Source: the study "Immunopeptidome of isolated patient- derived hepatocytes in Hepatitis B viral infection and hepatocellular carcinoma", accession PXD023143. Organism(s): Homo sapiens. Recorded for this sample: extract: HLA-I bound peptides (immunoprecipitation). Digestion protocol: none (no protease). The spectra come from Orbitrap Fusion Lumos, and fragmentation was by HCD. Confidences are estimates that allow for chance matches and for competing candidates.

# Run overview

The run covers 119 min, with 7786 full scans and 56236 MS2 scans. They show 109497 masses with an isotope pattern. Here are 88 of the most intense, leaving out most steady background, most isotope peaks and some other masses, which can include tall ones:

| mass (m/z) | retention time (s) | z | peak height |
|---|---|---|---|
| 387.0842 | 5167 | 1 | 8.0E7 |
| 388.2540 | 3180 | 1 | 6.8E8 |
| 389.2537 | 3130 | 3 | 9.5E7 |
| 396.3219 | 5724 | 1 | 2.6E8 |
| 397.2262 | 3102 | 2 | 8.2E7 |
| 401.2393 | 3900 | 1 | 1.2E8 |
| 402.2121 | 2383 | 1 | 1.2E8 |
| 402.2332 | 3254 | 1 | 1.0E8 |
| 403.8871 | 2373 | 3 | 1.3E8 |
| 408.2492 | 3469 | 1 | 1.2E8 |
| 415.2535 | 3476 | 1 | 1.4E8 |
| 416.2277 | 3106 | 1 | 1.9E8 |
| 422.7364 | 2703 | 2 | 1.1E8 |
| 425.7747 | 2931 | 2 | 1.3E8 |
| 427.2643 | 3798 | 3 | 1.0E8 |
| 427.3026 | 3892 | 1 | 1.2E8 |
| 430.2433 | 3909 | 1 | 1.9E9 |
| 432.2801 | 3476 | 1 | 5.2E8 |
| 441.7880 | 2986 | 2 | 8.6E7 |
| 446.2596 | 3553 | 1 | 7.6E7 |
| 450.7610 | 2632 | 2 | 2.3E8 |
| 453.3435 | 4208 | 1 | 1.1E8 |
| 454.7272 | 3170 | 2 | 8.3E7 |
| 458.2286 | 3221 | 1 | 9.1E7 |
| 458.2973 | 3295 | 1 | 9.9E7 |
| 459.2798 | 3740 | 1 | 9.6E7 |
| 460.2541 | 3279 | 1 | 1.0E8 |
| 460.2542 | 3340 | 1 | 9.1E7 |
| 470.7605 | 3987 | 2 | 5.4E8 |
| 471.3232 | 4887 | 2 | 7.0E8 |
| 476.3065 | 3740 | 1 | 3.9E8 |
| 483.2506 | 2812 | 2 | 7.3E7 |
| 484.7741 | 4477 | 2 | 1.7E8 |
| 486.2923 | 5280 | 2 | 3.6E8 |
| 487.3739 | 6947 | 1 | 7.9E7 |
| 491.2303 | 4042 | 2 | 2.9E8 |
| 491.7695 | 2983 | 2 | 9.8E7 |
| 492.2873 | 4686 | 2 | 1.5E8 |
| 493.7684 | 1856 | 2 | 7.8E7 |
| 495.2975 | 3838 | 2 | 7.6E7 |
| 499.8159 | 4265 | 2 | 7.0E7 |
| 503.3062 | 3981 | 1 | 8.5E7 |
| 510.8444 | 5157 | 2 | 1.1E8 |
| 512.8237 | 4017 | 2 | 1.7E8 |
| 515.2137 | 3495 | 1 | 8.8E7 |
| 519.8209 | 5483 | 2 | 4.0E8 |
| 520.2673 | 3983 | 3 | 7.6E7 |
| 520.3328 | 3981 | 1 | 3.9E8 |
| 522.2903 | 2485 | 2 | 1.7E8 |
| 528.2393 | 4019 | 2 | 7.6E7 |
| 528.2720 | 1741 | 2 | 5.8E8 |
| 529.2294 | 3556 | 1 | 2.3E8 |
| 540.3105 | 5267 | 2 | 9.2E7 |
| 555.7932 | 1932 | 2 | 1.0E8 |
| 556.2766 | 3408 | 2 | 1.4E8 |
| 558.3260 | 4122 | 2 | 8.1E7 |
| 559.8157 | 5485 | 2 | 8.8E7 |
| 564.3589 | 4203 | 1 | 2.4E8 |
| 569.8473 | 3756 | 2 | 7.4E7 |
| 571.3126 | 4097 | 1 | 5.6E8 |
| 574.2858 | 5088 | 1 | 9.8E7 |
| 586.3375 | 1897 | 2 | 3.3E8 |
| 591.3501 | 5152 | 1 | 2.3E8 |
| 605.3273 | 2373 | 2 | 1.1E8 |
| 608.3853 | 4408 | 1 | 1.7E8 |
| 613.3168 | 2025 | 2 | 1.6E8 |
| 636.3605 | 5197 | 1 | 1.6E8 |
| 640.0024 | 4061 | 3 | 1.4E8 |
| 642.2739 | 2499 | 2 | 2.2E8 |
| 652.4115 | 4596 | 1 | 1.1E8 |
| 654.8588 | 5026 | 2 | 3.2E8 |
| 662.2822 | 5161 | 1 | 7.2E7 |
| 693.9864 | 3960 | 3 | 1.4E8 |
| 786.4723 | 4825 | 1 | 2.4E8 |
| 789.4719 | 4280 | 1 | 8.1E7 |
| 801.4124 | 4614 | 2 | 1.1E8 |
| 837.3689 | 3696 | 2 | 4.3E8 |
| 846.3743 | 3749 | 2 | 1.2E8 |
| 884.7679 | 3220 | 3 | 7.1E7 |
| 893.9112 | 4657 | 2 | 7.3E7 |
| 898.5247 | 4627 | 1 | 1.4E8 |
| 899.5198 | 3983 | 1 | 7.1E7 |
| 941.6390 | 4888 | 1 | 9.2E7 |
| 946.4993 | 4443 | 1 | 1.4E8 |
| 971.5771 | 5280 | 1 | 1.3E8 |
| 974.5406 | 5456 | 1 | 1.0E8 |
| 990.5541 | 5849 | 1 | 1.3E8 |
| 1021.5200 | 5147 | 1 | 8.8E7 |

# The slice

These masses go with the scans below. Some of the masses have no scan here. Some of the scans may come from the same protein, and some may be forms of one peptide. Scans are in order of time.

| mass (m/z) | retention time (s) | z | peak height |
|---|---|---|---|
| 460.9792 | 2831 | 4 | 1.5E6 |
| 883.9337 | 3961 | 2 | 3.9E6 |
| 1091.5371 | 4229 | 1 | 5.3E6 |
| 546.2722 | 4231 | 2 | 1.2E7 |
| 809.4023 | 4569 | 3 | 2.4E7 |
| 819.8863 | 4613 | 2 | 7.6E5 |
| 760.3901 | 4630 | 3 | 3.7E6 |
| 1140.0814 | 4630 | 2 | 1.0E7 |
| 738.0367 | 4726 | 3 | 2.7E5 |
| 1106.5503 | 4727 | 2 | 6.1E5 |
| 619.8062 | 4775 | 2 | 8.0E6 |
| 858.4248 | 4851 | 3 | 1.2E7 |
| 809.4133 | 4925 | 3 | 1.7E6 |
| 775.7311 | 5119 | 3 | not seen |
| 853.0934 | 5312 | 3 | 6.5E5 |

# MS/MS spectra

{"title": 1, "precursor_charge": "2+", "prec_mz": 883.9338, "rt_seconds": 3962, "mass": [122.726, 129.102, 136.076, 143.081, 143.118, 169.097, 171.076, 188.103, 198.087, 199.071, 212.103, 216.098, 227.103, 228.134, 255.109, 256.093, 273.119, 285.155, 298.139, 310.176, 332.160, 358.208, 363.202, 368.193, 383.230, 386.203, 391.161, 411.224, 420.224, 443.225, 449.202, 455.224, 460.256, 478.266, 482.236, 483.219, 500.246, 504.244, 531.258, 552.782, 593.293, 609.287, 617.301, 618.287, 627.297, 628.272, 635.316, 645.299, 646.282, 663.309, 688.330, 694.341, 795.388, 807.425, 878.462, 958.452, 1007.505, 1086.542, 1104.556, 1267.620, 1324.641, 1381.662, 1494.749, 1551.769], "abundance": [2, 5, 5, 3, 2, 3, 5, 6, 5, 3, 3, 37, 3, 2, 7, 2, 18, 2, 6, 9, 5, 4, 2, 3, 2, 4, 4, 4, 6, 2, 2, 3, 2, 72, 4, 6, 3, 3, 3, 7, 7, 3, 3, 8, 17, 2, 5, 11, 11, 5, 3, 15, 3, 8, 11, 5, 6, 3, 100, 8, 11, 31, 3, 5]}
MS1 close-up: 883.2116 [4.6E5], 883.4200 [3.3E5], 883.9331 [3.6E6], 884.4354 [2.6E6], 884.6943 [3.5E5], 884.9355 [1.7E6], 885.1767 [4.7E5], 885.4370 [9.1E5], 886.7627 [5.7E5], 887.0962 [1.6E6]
Fragment matches: 310.18: y2, 478.27: y4, 593.29: y5, 694.34: y6, 807.43: y7, 878.46: y8, 1007.51: y9, 1104.56: y10, 552.78: y10 2+, 1267.62: y11, 1324.64: y12, 1381.66: y13, 1494.75: y14, 1551.77: y15, 216.10: b2, 273.12: b3, 386.20: b4, 443.23: b5, 500.25: b6, 663.31: b7, 129.10: y1-H2O, 363.20: y3-H2O, 460.26: y4-H2O, 1086.54: y10-H2O, 198.09: b2-H2O, 199.07: b2-NH3, 255.11: b3-H2O, 256.09: b3-NH3, 368.19: b4-H2O, 482.24: b6-H2O, 483.22: b6-NH3, 645.30: b7-H2O, 646.28: b7-NH3, 188.10: a2, 358.21: a4, 635.32: a7, 169.10: int(PA), 227.10: int(PE), 228.13: int(GLG), 285.16: int(GLGG), 298.14: int(PEA), 332.16: int(PAY), 411.22: int(PEAI), 627.30: int(PEAITD), 136.08: Y immonium
Shortlist: {"NTGLGGYPEAITDPAYK": "99%"}
Protein: Carbamoyl-phosphate synthase [ammonia], mitochondrial (CPS1, P31327)

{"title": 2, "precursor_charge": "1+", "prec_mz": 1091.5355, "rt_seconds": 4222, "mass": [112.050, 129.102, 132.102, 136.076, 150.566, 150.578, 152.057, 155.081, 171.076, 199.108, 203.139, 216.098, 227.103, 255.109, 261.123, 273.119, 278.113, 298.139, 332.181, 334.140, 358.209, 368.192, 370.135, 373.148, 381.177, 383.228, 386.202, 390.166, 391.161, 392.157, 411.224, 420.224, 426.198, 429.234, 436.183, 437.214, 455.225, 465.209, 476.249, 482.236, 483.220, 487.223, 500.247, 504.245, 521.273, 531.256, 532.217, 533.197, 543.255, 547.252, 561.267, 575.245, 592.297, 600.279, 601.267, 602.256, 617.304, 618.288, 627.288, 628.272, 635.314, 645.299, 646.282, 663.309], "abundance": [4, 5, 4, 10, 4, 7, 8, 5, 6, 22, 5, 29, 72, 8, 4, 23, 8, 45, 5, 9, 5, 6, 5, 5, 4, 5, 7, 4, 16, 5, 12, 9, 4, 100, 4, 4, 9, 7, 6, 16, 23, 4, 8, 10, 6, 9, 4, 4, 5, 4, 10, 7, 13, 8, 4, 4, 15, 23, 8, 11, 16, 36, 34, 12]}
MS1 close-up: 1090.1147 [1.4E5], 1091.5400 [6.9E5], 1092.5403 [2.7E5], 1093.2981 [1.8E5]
Relative to scan 1, this peptide measures about 675.32 Da lighter. The peaks in common include scan 1's b2, b3, b4, b6 and b7. Shifted by that mass: that scan's y7 to 132.10 (y1 here), y8 to 203.14 (y2 here), y9 to 332.18 (y3 here), y10 to 429.23 (y4 here), y11 to 592.30 (y5 here).
Fragment matches: 132.10: y1, 203.14: y2, 332.18: y3, 429.23: y4, 592.30: y5, 216.10: b2, 273.12: b3, 386.20: b4, 500.25: b6, 663.31: b7, 411.22: y4-H2O, 426.20: b5-NH3, 482.24: b6-H2O, 483.22: b6-NH3, 645.30: b7-H2O, 646.28: b7-NH3, 358.21: a4, 635.31: a7, 199.11: int(PE-CO), 227.10: int(PE), 261.12: int(YP), 278.11: int(GGY), 298.14: int(PEA), 390.17: int(YPE), 136.08: Y immonium
Shortlist: {"NTGLGGYPEAI": "99%"}
Protein: Carbamoyl-phosphate synthase [ammonia], mitochondrial (CPS1, P31327)

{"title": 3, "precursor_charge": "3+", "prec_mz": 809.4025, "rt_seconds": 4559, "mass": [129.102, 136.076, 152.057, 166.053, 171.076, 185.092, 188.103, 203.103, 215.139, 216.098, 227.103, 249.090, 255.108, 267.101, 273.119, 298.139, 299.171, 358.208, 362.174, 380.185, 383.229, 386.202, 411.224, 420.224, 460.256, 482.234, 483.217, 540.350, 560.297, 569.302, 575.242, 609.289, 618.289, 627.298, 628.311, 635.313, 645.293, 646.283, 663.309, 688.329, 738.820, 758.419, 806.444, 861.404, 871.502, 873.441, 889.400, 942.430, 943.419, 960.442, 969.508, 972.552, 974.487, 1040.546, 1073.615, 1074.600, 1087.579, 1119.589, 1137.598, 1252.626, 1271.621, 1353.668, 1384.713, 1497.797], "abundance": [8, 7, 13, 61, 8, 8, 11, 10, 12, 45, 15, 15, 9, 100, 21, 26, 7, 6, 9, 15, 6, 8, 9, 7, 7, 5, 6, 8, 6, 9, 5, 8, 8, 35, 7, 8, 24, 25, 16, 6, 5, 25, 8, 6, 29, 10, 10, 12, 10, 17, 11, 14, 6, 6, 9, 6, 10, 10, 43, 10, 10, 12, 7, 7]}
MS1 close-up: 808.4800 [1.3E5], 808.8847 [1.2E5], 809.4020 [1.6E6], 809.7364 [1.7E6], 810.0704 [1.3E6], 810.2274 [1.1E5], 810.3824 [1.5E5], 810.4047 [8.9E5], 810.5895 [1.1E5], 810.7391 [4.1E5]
Relative to scan 1, the neutral mass is about 659.33 Da heavier. Recurring here: scan 1's b2, b3, b4 and b7. Shifted by that mass: that scan's y2 to 969.51 (y8 here), y4 to 1137.60 (y10 here), y5 to 1252.63 (y11 here), y6 to 1353.67 (y12 here).
Fragment matches: 166.05: y1, 267.10: y2, 380.19: y3, 806.44: y7, 969.51: y8, 1040.55: y9, 1137.60: y10, 569.30: y10 2+, 1252.63: y11, 1353.67: y12, 216.10: b2, 273.12: b3, 386.20: b4, 663.31: b7, 889.40: b9, 960.44: b10, 203.10: y2-CH4SO, 249.09: y2-H2O, 362.17: y3-H2O, 1119.59: y10-H2O, 560.30: y10-H2O 2+, 873.44: y16-H2O 2+, 255.11: b3-H2O, 482.23: b6-H2O, 483.22: b6-NH3, 645.29: b7-H2O, 646.28: b7-NH3, 942.43: b10-H2O, 943.42: b10-NH3, 188.10: a2, 358.21: a4, 635.31: a7, 215.14: int(IT), 227.10: int(PE), 298.14: int(PEA), 299.17: int(GQI), 411.22: int(PEAI), 420.22: int(AYKG), 460.26: int(PAYK), 627.30: int(PEAITD), 136.08: Y immonium
Shortlist: {"NTGLGGYPEAITDPAYKGQILTM(ox)": "99%"}
Protein: Carbamoyl-phosphate synthase [ammonia], mitochondrial (CPS1, P31327)

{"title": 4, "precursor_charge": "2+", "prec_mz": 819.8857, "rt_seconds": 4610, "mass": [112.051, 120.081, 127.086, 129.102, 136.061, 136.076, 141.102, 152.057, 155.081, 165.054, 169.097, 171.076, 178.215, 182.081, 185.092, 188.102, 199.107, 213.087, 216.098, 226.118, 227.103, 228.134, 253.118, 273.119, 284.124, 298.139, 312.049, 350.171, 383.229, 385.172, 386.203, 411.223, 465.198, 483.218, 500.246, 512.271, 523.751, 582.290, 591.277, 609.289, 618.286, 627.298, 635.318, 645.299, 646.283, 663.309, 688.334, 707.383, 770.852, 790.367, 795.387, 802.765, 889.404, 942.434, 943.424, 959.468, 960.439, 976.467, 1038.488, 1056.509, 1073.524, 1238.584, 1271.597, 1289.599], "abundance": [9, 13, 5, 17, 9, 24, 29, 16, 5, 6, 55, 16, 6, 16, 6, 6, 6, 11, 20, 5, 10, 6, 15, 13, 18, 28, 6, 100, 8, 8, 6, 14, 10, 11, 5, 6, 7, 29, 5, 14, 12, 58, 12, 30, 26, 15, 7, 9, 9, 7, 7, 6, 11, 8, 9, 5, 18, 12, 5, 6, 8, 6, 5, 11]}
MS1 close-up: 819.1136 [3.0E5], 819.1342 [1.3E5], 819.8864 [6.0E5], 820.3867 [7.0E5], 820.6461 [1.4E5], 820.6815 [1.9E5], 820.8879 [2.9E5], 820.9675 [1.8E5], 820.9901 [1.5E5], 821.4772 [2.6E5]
Relative to scan 1, the neutral mass is about 128.10 Da lighter. Recurring here: that scan's b2, b3, b4, b6 and b7. Shifted by that mass: scan 1's y2 to 182.08 (y1 here), y4 to 350.17 (y3 here), y5 to 465.20 (y4 here), y10 to 976.47 (y9 here).
Fragment matches: 182.08: y1, 253.12: y2, 350.17: y3, 465.20: y4, 976.47: y9, 216.10: b2, 273.12: b3, 386.20: b4, 500.25: b6, 663.31: b7, 889.40: b9, 960.44: b10, 1073.52: b11, 1289.60: b13, 483.22: b6-NH3, 645.30: b7-H2O, 646.28: b7-NH3, 942.43: b10-H2O, 943.42: b10-NH3, 1056.51: b11-NH3, 1271.60: b13-H2O, 188.10: a2, 635.32: a7, 141.10: int(PA-CO), 169.10: int(PA), 185.09: int(DP-CO), 199.11: int(PE-CO), 213.09: int(DP), 227.10: int(PE), 228.13: int(GLG), 284.12: int(DPA), 298.14: int(PEA), 385.17: int(TDPA), 411.22: int(PEAI), 512.27: int(PEAIT), 627.30: int(PEAITD), 136.08: Y immonium
Shortlist: {"NTGLGGYPEAITDPAY": "99%"}
Protein: Carbamoyl-phosphate synthase [ammonia], mitochondrial (CPS1, P31327)

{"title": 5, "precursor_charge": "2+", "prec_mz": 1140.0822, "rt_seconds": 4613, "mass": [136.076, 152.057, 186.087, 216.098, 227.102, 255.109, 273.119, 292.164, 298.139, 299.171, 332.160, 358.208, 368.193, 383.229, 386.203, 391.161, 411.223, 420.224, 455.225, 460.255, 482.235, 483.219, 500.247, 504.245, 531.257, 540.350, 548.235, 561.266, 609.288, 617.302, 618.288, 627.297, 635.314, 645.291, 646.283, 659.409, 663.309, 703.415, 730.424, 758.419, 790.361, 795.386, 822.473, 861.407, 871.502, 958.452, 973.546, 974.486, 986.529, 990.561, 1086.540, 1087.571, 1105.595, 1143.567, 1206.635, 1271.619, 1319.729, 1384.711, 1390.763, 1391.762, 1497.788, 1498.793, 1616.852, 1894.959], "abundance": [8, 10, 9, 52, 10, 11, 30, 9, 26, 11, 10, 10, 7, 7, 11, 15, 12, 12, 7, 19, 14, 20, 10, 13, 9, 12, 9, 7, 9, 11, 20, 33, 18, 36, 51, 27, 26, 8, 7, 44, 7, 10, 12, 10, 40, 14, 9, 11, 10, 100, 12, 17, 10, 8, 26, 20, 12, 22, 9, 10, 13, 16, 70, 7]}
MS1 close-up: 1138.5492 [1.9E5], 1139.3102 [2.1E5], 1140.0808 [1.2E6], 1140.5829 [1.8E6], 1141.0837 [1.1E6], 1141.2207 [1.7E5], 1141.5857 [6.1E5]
Compared with scan 1, this peptide measures about 512.30 Da heavier. The peaks in common include that scan's b2, b3, b4, b6 and b7. Shifted by that mass: scan 1's y2 to 822.47 (y7 here), y4 to 990.56 (y9 here), y5 to 1105.60 (y10 here), y6 to 1206.64 (y11 here), y7 to 1319.73 (y12 here).
Fragment matches: 659.41: y6, 822.47: y7, 990.56: y9, 1105.60: y10, 1206.64: y11, 1319.73: y12, 1390.76: y13, 1616.85: y15, 216.10: b2, 273.12: b3, 386.20: b4, 500.25: b6, 663.31: b7, 1087.57: y10-H2O, 255.11: b3-H2O, 368.19: b4-H2O, 482.24: b6-H2O, 483.22: b6-NH3, 646.28: b7-NH3, 358.21: a4, 635.31: a7, 186.09: int(GQ), 227.10: int(PE), 292.16: int(YK), 298.14: int(PEA), 299.17: int(GQI), 332.16: int(PAY), 411.22: int(PEAI), 420.22: int(AYKG), 460.26: int(PAYK), 627.30: int(PEAITD), 136.08: Y immonium, 1391.76: y13 isotope
Shortlist: {"NTGLGGYPEAITDPAYKGQILT": "99%"}
Protein: Carbamoyl-phosphate synthase [ammonia], mitochondrial (CPS1, P31327)

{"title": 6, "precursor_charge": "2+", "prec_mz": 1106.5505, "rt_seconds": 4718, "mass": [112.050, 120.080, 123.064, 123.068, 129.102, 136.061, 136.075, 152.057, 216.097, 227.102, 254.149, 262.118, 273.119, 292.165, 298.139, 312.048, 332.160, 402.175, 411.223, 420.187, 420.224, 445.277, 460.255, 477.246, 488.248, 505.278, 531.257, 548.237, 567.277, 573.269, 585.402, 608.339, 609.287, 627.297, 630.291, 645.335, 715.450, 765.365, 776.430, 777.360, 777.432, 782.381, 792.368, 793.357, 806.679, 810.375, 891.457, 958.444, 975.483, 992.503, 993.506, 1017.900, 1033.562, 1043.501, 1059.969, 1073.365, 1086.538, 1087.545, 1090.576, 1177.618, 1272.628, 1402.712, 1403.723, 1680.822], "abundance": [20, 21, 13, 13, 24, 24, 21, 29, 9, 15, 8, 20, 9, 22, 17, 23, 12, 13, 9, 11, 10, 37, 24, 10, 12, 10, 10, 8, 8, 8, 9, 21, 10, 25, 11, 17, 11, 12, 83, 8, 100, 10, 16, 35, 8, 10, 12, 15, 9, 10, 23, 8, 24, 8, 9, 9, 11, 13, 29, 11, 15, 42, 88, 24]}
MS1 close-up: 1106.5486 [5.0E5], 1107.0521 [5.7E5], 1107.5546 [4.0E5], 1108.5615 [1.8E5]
Fragment matches: 445.28: y4, 608.34: y5, 776.43: y7, 891.46: y8, 992.50: y9, 1402.71: y13, 262.12: b2, 420.19: b4, 810.38: b8, 975.48: y9-NH3, 402.18: b4-H2O, 573.27: b6-NH3, 630.29: b7-NH3, 792.37: b8-H2O, 793.36: b8-NH3, 782.38: a8, 273.12: int(NTG), 298.14: int(PEA), 332.16: int(PAY), 411.22: int(PEAI), 420.22: int(AYKG), 460.26: int(PAYK), 477.25: int(YKGQ), 627.30: int(PEAITD), 645.34: int(PAYKGQ), 120.08: F immonium, 136.08: Y immonium
Shortlist: {"FNTGLGGYPEAITDPAYKGQI": "90%"}
Protein: Carbamoyl-phosphate synthase [ammonia], mitochondrial (CPS1, P31327)

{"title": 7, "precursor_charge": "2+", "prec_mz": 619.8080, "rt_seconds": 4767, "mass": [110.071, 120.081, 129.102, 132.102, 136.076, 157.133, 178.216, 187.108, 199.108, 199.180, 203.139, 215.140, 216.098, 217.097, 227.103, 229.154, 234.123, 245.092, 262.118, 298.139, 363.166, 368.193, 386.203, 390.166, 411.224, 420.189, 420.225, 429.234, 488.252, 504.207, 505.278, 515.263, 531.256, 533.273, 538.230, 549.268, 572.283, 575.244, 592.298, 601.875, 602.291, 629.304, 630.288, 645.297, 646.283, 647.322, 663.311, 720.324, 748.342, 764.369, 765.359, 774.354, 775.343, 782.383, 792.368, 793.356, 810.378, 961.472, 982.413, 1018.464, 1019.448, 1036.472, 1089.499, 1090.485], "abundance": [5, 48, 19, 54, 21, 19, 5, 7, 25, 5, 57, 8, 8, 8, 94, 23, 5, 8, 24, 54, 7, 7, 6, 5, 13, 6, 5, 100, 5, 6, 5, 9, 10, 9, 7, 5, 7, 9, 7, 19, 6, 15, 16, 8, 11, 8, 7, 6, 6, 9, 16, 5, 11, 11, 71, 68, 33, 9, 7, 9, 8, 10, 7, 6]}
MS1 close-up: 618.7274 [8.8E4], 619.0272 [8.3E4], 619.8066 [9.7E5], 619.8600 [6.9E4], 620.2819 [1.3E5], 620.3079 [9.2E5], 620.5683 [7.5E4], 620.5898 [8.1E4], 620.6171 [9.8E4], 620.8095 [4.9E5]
Against scan 2, the neutral mass is about 147.07 Da heavier. Recurring here: scan 2's y1, y2, y4 and y5. Moved by the same mass: scan 2's b2 to 363.17 (b3 here), b3 to 420.19 (b4 here), b4 to 533.27 (b5 here), b7 to 810.38 (b8 here).
Fragment matches: 132.10: y1, 203.14: y2, 429.23: y4, 592.30: y5, 262.12: b2, 363.17: b3, 420.19: b4, 533.27: b5, 810.38: b8, 1036.47: b10, 411.22: y4-H2O, 245.09: b2-NH3, 515.26: b5-H2O, 572.28: b6-H2O, 629.30: b7-H2O, 630.29: b7-NH3, 792.37: b8-H2O, 793.36: b8-NH3, 1018.46: b10-H2O, 1019.45: b10-NH3, 1089.50: b11-H2O, 1090.49: b11-NH3, 234.12: a2, 505.28: a5, 782.38: a8, 199.11: int(PE-CO), 216.10: int(NT), 227.10: int(PE), 298.14: int(PEA), 386.20: int(NTGL), 390.17: int(YPE), 120.08: F immonium, 136.08: Y immonium
Shortlist: {"FNTGLGGYPEAI": "99%"}
Protein: Carbamoyl-phosphate synthase [ammonia], mitochondrial (CPS1, P31327)

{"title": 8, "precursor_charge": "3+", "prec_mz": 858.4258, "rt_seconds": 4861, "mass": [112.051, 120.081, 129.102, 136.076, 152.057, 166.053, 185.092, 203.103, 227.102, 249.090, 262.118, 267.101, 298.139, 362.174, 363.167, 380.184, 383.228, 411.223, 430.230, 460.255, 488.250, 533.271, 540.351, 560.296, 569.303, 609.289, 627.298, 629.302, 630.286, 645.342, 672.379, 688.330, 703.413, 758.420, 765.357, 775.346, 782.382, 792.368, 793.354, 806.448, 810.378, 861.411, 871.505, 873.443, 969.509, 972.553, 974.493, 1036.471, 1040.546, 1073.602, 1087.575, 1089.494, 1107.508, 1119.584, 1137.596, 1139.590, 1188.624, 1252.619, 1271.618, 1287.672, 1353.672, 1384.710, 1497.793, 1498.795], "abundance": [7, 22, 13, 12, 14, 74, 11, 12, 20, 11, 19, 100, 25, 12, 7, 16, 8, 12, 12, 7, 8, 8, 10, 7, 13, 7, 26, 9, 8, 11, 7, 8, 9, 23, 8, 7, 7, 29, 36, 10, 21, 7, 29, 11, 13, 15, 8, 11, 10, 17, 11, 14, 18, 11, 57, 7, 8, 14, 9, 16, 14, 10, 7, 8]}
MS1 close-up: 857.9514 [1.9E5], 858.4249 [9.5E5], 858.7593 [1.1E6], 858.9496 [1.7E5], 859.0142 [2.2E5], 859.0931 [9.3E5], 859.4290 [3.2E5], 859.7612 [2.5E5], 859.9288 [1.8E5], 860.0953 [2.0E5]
Relative to scan 3, the neutral mass is about 147.07 Da heavier. The peaks in common include that scan's y3, y7, y8, y9, y10, y10 2+, y11 and y12. Shifted by that mass: that scan's b2 to 363.17 (b3 here), b4 to 533.27 (b5 here), b7 to 810.38 (b8 here), b9 to 1036.47 (b10 here), b10 to 1107.51 (b11 here).
Fragment matches: 166.05: y1, 267.10: y2, 380.18: y3, 806.45: y7, 969.51: y8, 1040.55: y9, 1137.60: y10, 569.30: y10 2+, 1252.62: y11, 1353.67: y12, 262.12: b2, 363.17: b3, 533.27: b5, 810.38: b8, 1036.47: b10, 1107.51: b11, 203.10: y2-CH4SO, 249.09: y2-H2O, 362.17: y3-H2O, 1073.60: y10-CH4SO, 1119.58: y10-H2O, 560.30: y10-H2O 2+, 1188.62: y11-CH4SO, 873.44: y16-H2O 2+, 629.30: b7-H2O, 630.29: b7-NH3, 792.37: b8-H2O, 793.35: b8-NH3, 1089.49: b11-H2O, 782.38: a8, 227.10: int(PE), 298.14: int(PEA), 411.22: int(PEAI), 460.26: int(PAYK), 627.30: int(PEAITD), 120.08: F immonium, 136.08: Y immonium
Shortlist: {"FNTGLGGYPEAITDPAYKGQILTM(ox)": "99%"}
Protein: Carbamoyl-phosphate synthase [ammonia], mitochondrial (CPS1, P31327)

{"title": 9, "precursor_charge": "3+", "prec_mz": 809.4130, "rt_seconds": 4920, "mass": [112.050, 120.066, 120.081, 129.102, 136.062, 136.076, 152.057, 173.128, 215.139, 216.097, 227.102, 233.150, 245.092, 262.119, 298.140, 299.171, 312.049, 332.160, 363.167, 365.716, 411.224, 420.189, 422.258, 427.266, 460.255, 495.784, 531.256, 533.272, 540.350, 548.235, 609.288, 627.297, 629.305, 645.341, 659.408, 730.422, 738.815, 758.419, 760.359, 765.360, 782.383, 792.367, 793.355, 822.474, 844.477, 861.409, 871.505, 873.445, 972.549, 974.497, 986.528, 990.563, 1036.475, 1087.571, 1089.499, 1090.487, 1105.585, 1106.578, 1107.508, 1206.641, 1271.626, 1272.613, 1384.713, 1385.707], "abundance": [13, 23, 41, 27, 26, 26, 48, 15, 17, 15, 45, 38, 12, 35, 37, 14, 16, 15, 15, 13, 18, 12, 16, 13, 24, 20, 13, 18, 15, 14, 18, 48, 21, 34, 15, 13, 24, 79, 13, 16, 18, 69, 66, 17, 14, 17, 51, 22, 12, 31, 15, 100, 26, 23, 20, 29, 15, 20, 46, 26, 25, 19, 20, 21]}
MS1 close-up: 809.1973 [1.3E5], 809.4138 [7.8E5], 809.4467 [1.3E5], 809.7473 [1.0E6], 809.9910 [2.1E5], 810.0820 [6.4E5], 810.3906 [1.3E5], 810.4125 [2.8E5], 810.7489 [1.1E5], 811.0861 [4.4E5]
Relative to scan 5, this peptide measures about 147.07 Da heavier. Recurring here: that scan's y6, y7, y9, y10 and y11. Shifted by that mass: that scan's b2 to 363.17 (b3 here), b3 to 420.19 (b4 here), b4 to 533.27 (b5 here).
Fragment matches: 120.07: y1, 233.15: y2, 659.41: y6, 822.47: y7, 990.56: y9, 495.78: y9 2+, 1105.59: y10, 1206.64: y11, 262.12: b2, 363.17: b3, 420.19: b4, 533.27: b5, 1036.48: b10, 1107.51: b11, 215.14: y2-H2O, 972.55: y9-H2O, 1087.57: y10-H2O, 245.09: b2-NH3, 629.31: b7-H2O, 792.37: b8-H2O, 793.36: b8-NH3, 1089.50: b11-H2O, 1090.49: b11-NH3, 216.10: int(NT), 227.10: int(PE), 298.14: int(PEA), 299.17: int(GQI), 332.16: int(PAY), 411.22: int(PEAI), 427.27: int(KGQI), 460.26: int(PAYK), 627.30: int(PEAITD), 120.08: F immonium, 136.08: Y immonium
Shortlist: {"FNTGLGGYPEAITDPAYKGQILT": "99%"}
Protein: Carbamoyl-phosphate synthase [ammonia], mitochondrial (CPS1, P31327)

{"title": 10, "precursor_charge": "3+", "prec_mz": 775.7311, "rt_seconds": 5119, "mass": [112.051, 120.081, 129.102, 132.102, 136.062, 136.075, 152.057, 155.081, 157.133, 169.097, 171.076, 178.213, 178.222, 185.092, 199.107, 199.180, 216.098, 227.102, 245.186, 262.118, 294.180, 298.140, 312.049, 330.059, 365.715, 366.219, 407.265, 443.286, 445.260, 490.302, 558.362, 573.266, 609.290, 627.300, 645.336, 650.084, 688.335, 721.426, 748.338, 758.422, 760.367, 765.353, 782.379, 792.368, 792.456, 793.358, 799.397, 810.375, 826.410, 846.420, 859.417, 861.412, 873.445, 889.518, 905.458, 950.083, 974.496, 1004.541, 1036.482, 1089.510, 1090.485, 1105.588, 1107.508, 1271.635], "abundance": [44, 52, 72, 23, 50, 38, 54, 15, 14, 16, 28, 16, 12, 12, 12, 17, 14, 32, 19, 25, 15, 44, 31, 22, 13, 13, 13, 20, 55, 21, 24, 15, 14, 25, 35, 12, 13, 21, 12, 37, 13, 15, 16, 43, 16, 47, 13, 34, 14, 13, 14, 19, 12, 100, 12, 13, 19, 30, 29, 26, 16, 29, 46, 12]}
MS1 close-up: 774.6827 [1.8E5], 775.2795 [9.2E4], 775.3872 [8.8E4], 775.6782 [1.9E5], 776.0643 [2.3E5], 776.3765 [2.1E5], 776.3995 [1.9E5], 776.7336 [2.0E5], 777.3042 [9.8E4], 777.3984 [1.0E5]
Against scan 9, the neutral mass is about 101.05 Da lighter. Recurring here: scan 9's b2, b10 and b11. Moved by the same mass, divided by the ion's charge: that scan's y2 to 132.10 (y1 here), y6 to 558.36 (y5 here), y7 to 721.43 (y6 here), y9 to 889.52 (y8 here), y9 2+ to 445.26 (y8 2+ here).
Fragment matches: 132.10: y1, 245.19: y2, 558.36: y5, 721.43: y6, 792.46: y7, 889.52: y8, 445.26: y8 2+, 1004.54: y9, 1105.59: y10, 262.12: b2, 810.38: b8, 1036.48: b10, 1107.51: b11, 573.27: b6-NH3, 792.37: b8-H2O, 793.36: b8-NH3, 1089.51: b11-H2O, 1090.49: b11-NH3, 782.38: a8, 169.10: int(PA), 199.11: int(PE-CO), 216.10: int(NT), 227.10: int(PE), 298.14: int(PEA), 627.30: int(PEAITD), 645.34: int(PAYKGQ), 120.08: F immonium, 136.08: Y immonium
Shortlist: {"FNTGLGGYPEAITDPAYKGQIL": "99%"}
Protein: Carbamoyl-phosphate synthase [ammonia], mitochondrial (CPS1, P31327)

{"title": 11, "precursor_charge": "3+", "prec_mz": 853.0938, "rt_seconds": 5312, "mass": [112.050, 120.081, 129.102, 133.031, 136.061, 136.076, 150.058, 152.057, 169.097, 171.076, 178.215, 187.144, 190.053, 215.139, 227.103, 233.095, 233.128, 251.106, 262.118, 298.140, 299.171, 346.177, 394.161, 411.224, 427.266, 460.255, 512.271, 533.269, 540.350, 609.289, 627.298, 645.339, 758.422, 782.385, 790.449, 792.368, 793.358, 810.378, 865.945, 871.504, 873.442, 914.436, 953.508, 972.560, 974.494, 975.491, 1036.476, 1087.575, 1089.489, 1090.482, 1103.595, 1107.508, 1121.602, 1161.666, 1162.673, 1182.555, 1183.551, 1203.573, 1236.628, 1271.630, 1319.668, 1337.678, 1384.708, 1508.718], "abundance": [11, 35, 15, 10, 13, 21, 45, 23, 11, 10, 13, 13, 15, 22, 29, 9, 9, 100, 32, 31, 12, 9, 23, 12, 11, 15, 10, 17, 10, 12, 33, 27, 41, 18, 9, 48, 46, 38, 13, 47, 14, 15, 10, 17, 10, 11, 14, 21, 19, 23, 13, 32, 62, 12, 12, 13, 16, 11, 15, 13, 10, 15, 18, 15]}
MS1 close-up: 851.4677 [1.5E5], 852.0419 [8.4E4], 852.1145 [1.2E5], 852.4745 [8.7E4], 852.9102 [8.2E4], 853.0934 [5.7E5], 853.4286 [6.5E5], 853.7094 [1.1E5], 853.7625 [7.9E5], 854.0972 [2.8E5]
Compared with scan 8, this peptide measures about 16.00 Da lighter. The peaks in common include that scan's b2, b5, b8, b10 and b11. Moved by the same mass: scan 8's y1 to 150.06, y2 to 251.11, y7 to 790.45, y8 to 953.51, y10 to 1121.60.
Fragment matches: 150.06: y1, 251.11: y2, 790.45: y7, 953.51: y8, 1121.60: y10, 1236.63: y11, 1337.68: y12, 262.12: b2, 533.27: b5, 810.38: b8, 1036.48: b10, 1107.51: b11, 233.10: y2-H2O, 346.18: y3-H2O, 1103.60: y10-H2O, 1319.67: y12-H2O, 865.95: y16-NH3 2+, 975.49: y18-H2O 2+, 792.37: b8-H2O, 793.36: b8-NH3, 1090.48: b11-NH3, 1203.57: b12-NH3, 782.39: a8, 169.10: int(PA), 187.14: int(IT-CO), 215.14: int(IT), 227.10: int(PE), 298.14: int(PEA), 299.17: int(GQI), 411.22: int(PEAI), 427.27: int(KGQI), 460.26: int(PAYK), 512.27: int(PEAIT), 627.30: int(PEAITD), 645.34: int(PAYKGQ), 120.08: F immonium, 136.08: Y immonium
Shortlist: {"FNTGLGGYPEAITDPAYKGQILTM": "99%"}
Protein: Carbamoyl-phosphate synthase [ammonia], mitochondrial (CPS1, P31327)

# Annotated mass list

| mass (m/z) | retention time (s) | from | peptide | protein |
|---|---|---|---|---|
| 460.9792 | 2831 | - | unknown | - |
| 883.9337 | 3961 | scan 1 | NTGLGGYPEAITDPAYK | CPS1 |
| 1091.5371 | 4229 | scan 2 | NTGLGGYPEAI | CPS1 |
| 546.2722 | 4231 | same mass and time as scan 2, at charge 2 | NTGLGGYPEAI | CPS1 |
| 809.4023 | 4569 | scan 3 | NTGLGGYPEAITDPAYKGQILTM(ox) | CPS1 |
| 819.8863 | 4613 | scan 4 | NTGLGGYPEAITDPAY | CPS1 |
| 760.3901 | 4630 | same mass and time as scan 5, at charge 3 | NTGLGGYPEAITDPAYKGQILT | CPS1 |
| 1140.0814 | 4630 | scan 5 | NTGLGGYPEAITDPAYKGQILT | CPS1 |
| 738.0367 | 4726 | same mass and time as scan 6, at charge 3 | FNTGLGGYPEAITDPAYKGQI | CPS1 |
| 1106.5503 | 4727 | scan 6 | FNTGLGGYPEAITDPAYKGQI | CPS1 |
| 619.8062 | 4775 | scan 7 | FNTGLGGYPEAI | CPS1 |
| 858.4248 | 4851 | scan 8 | FNTGLGGYPEAITDPAYKGQILTM(ox) | CPS1 |
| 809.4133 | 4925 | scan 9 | FNTGLGGYPEAITDPAYKGQILT | CPS1 |
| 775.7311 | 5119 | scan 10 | FNTGLGGYPEAITDPAYKGQIL | CPS1 |
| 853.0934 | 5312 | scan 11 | FNTGLGGYPEAITDPAYKGQILTM | CPS1 |

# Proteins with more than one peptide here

- Scans 1, 2, 3, 4, 5, 6, 7, 8, 9, 10 and 11: 10 peptides of Carbamoyl-phosphate synthase [ammonia], mitochondrial (CPS1, P31327). These scans cover residues 73-96 of its 1500 residues.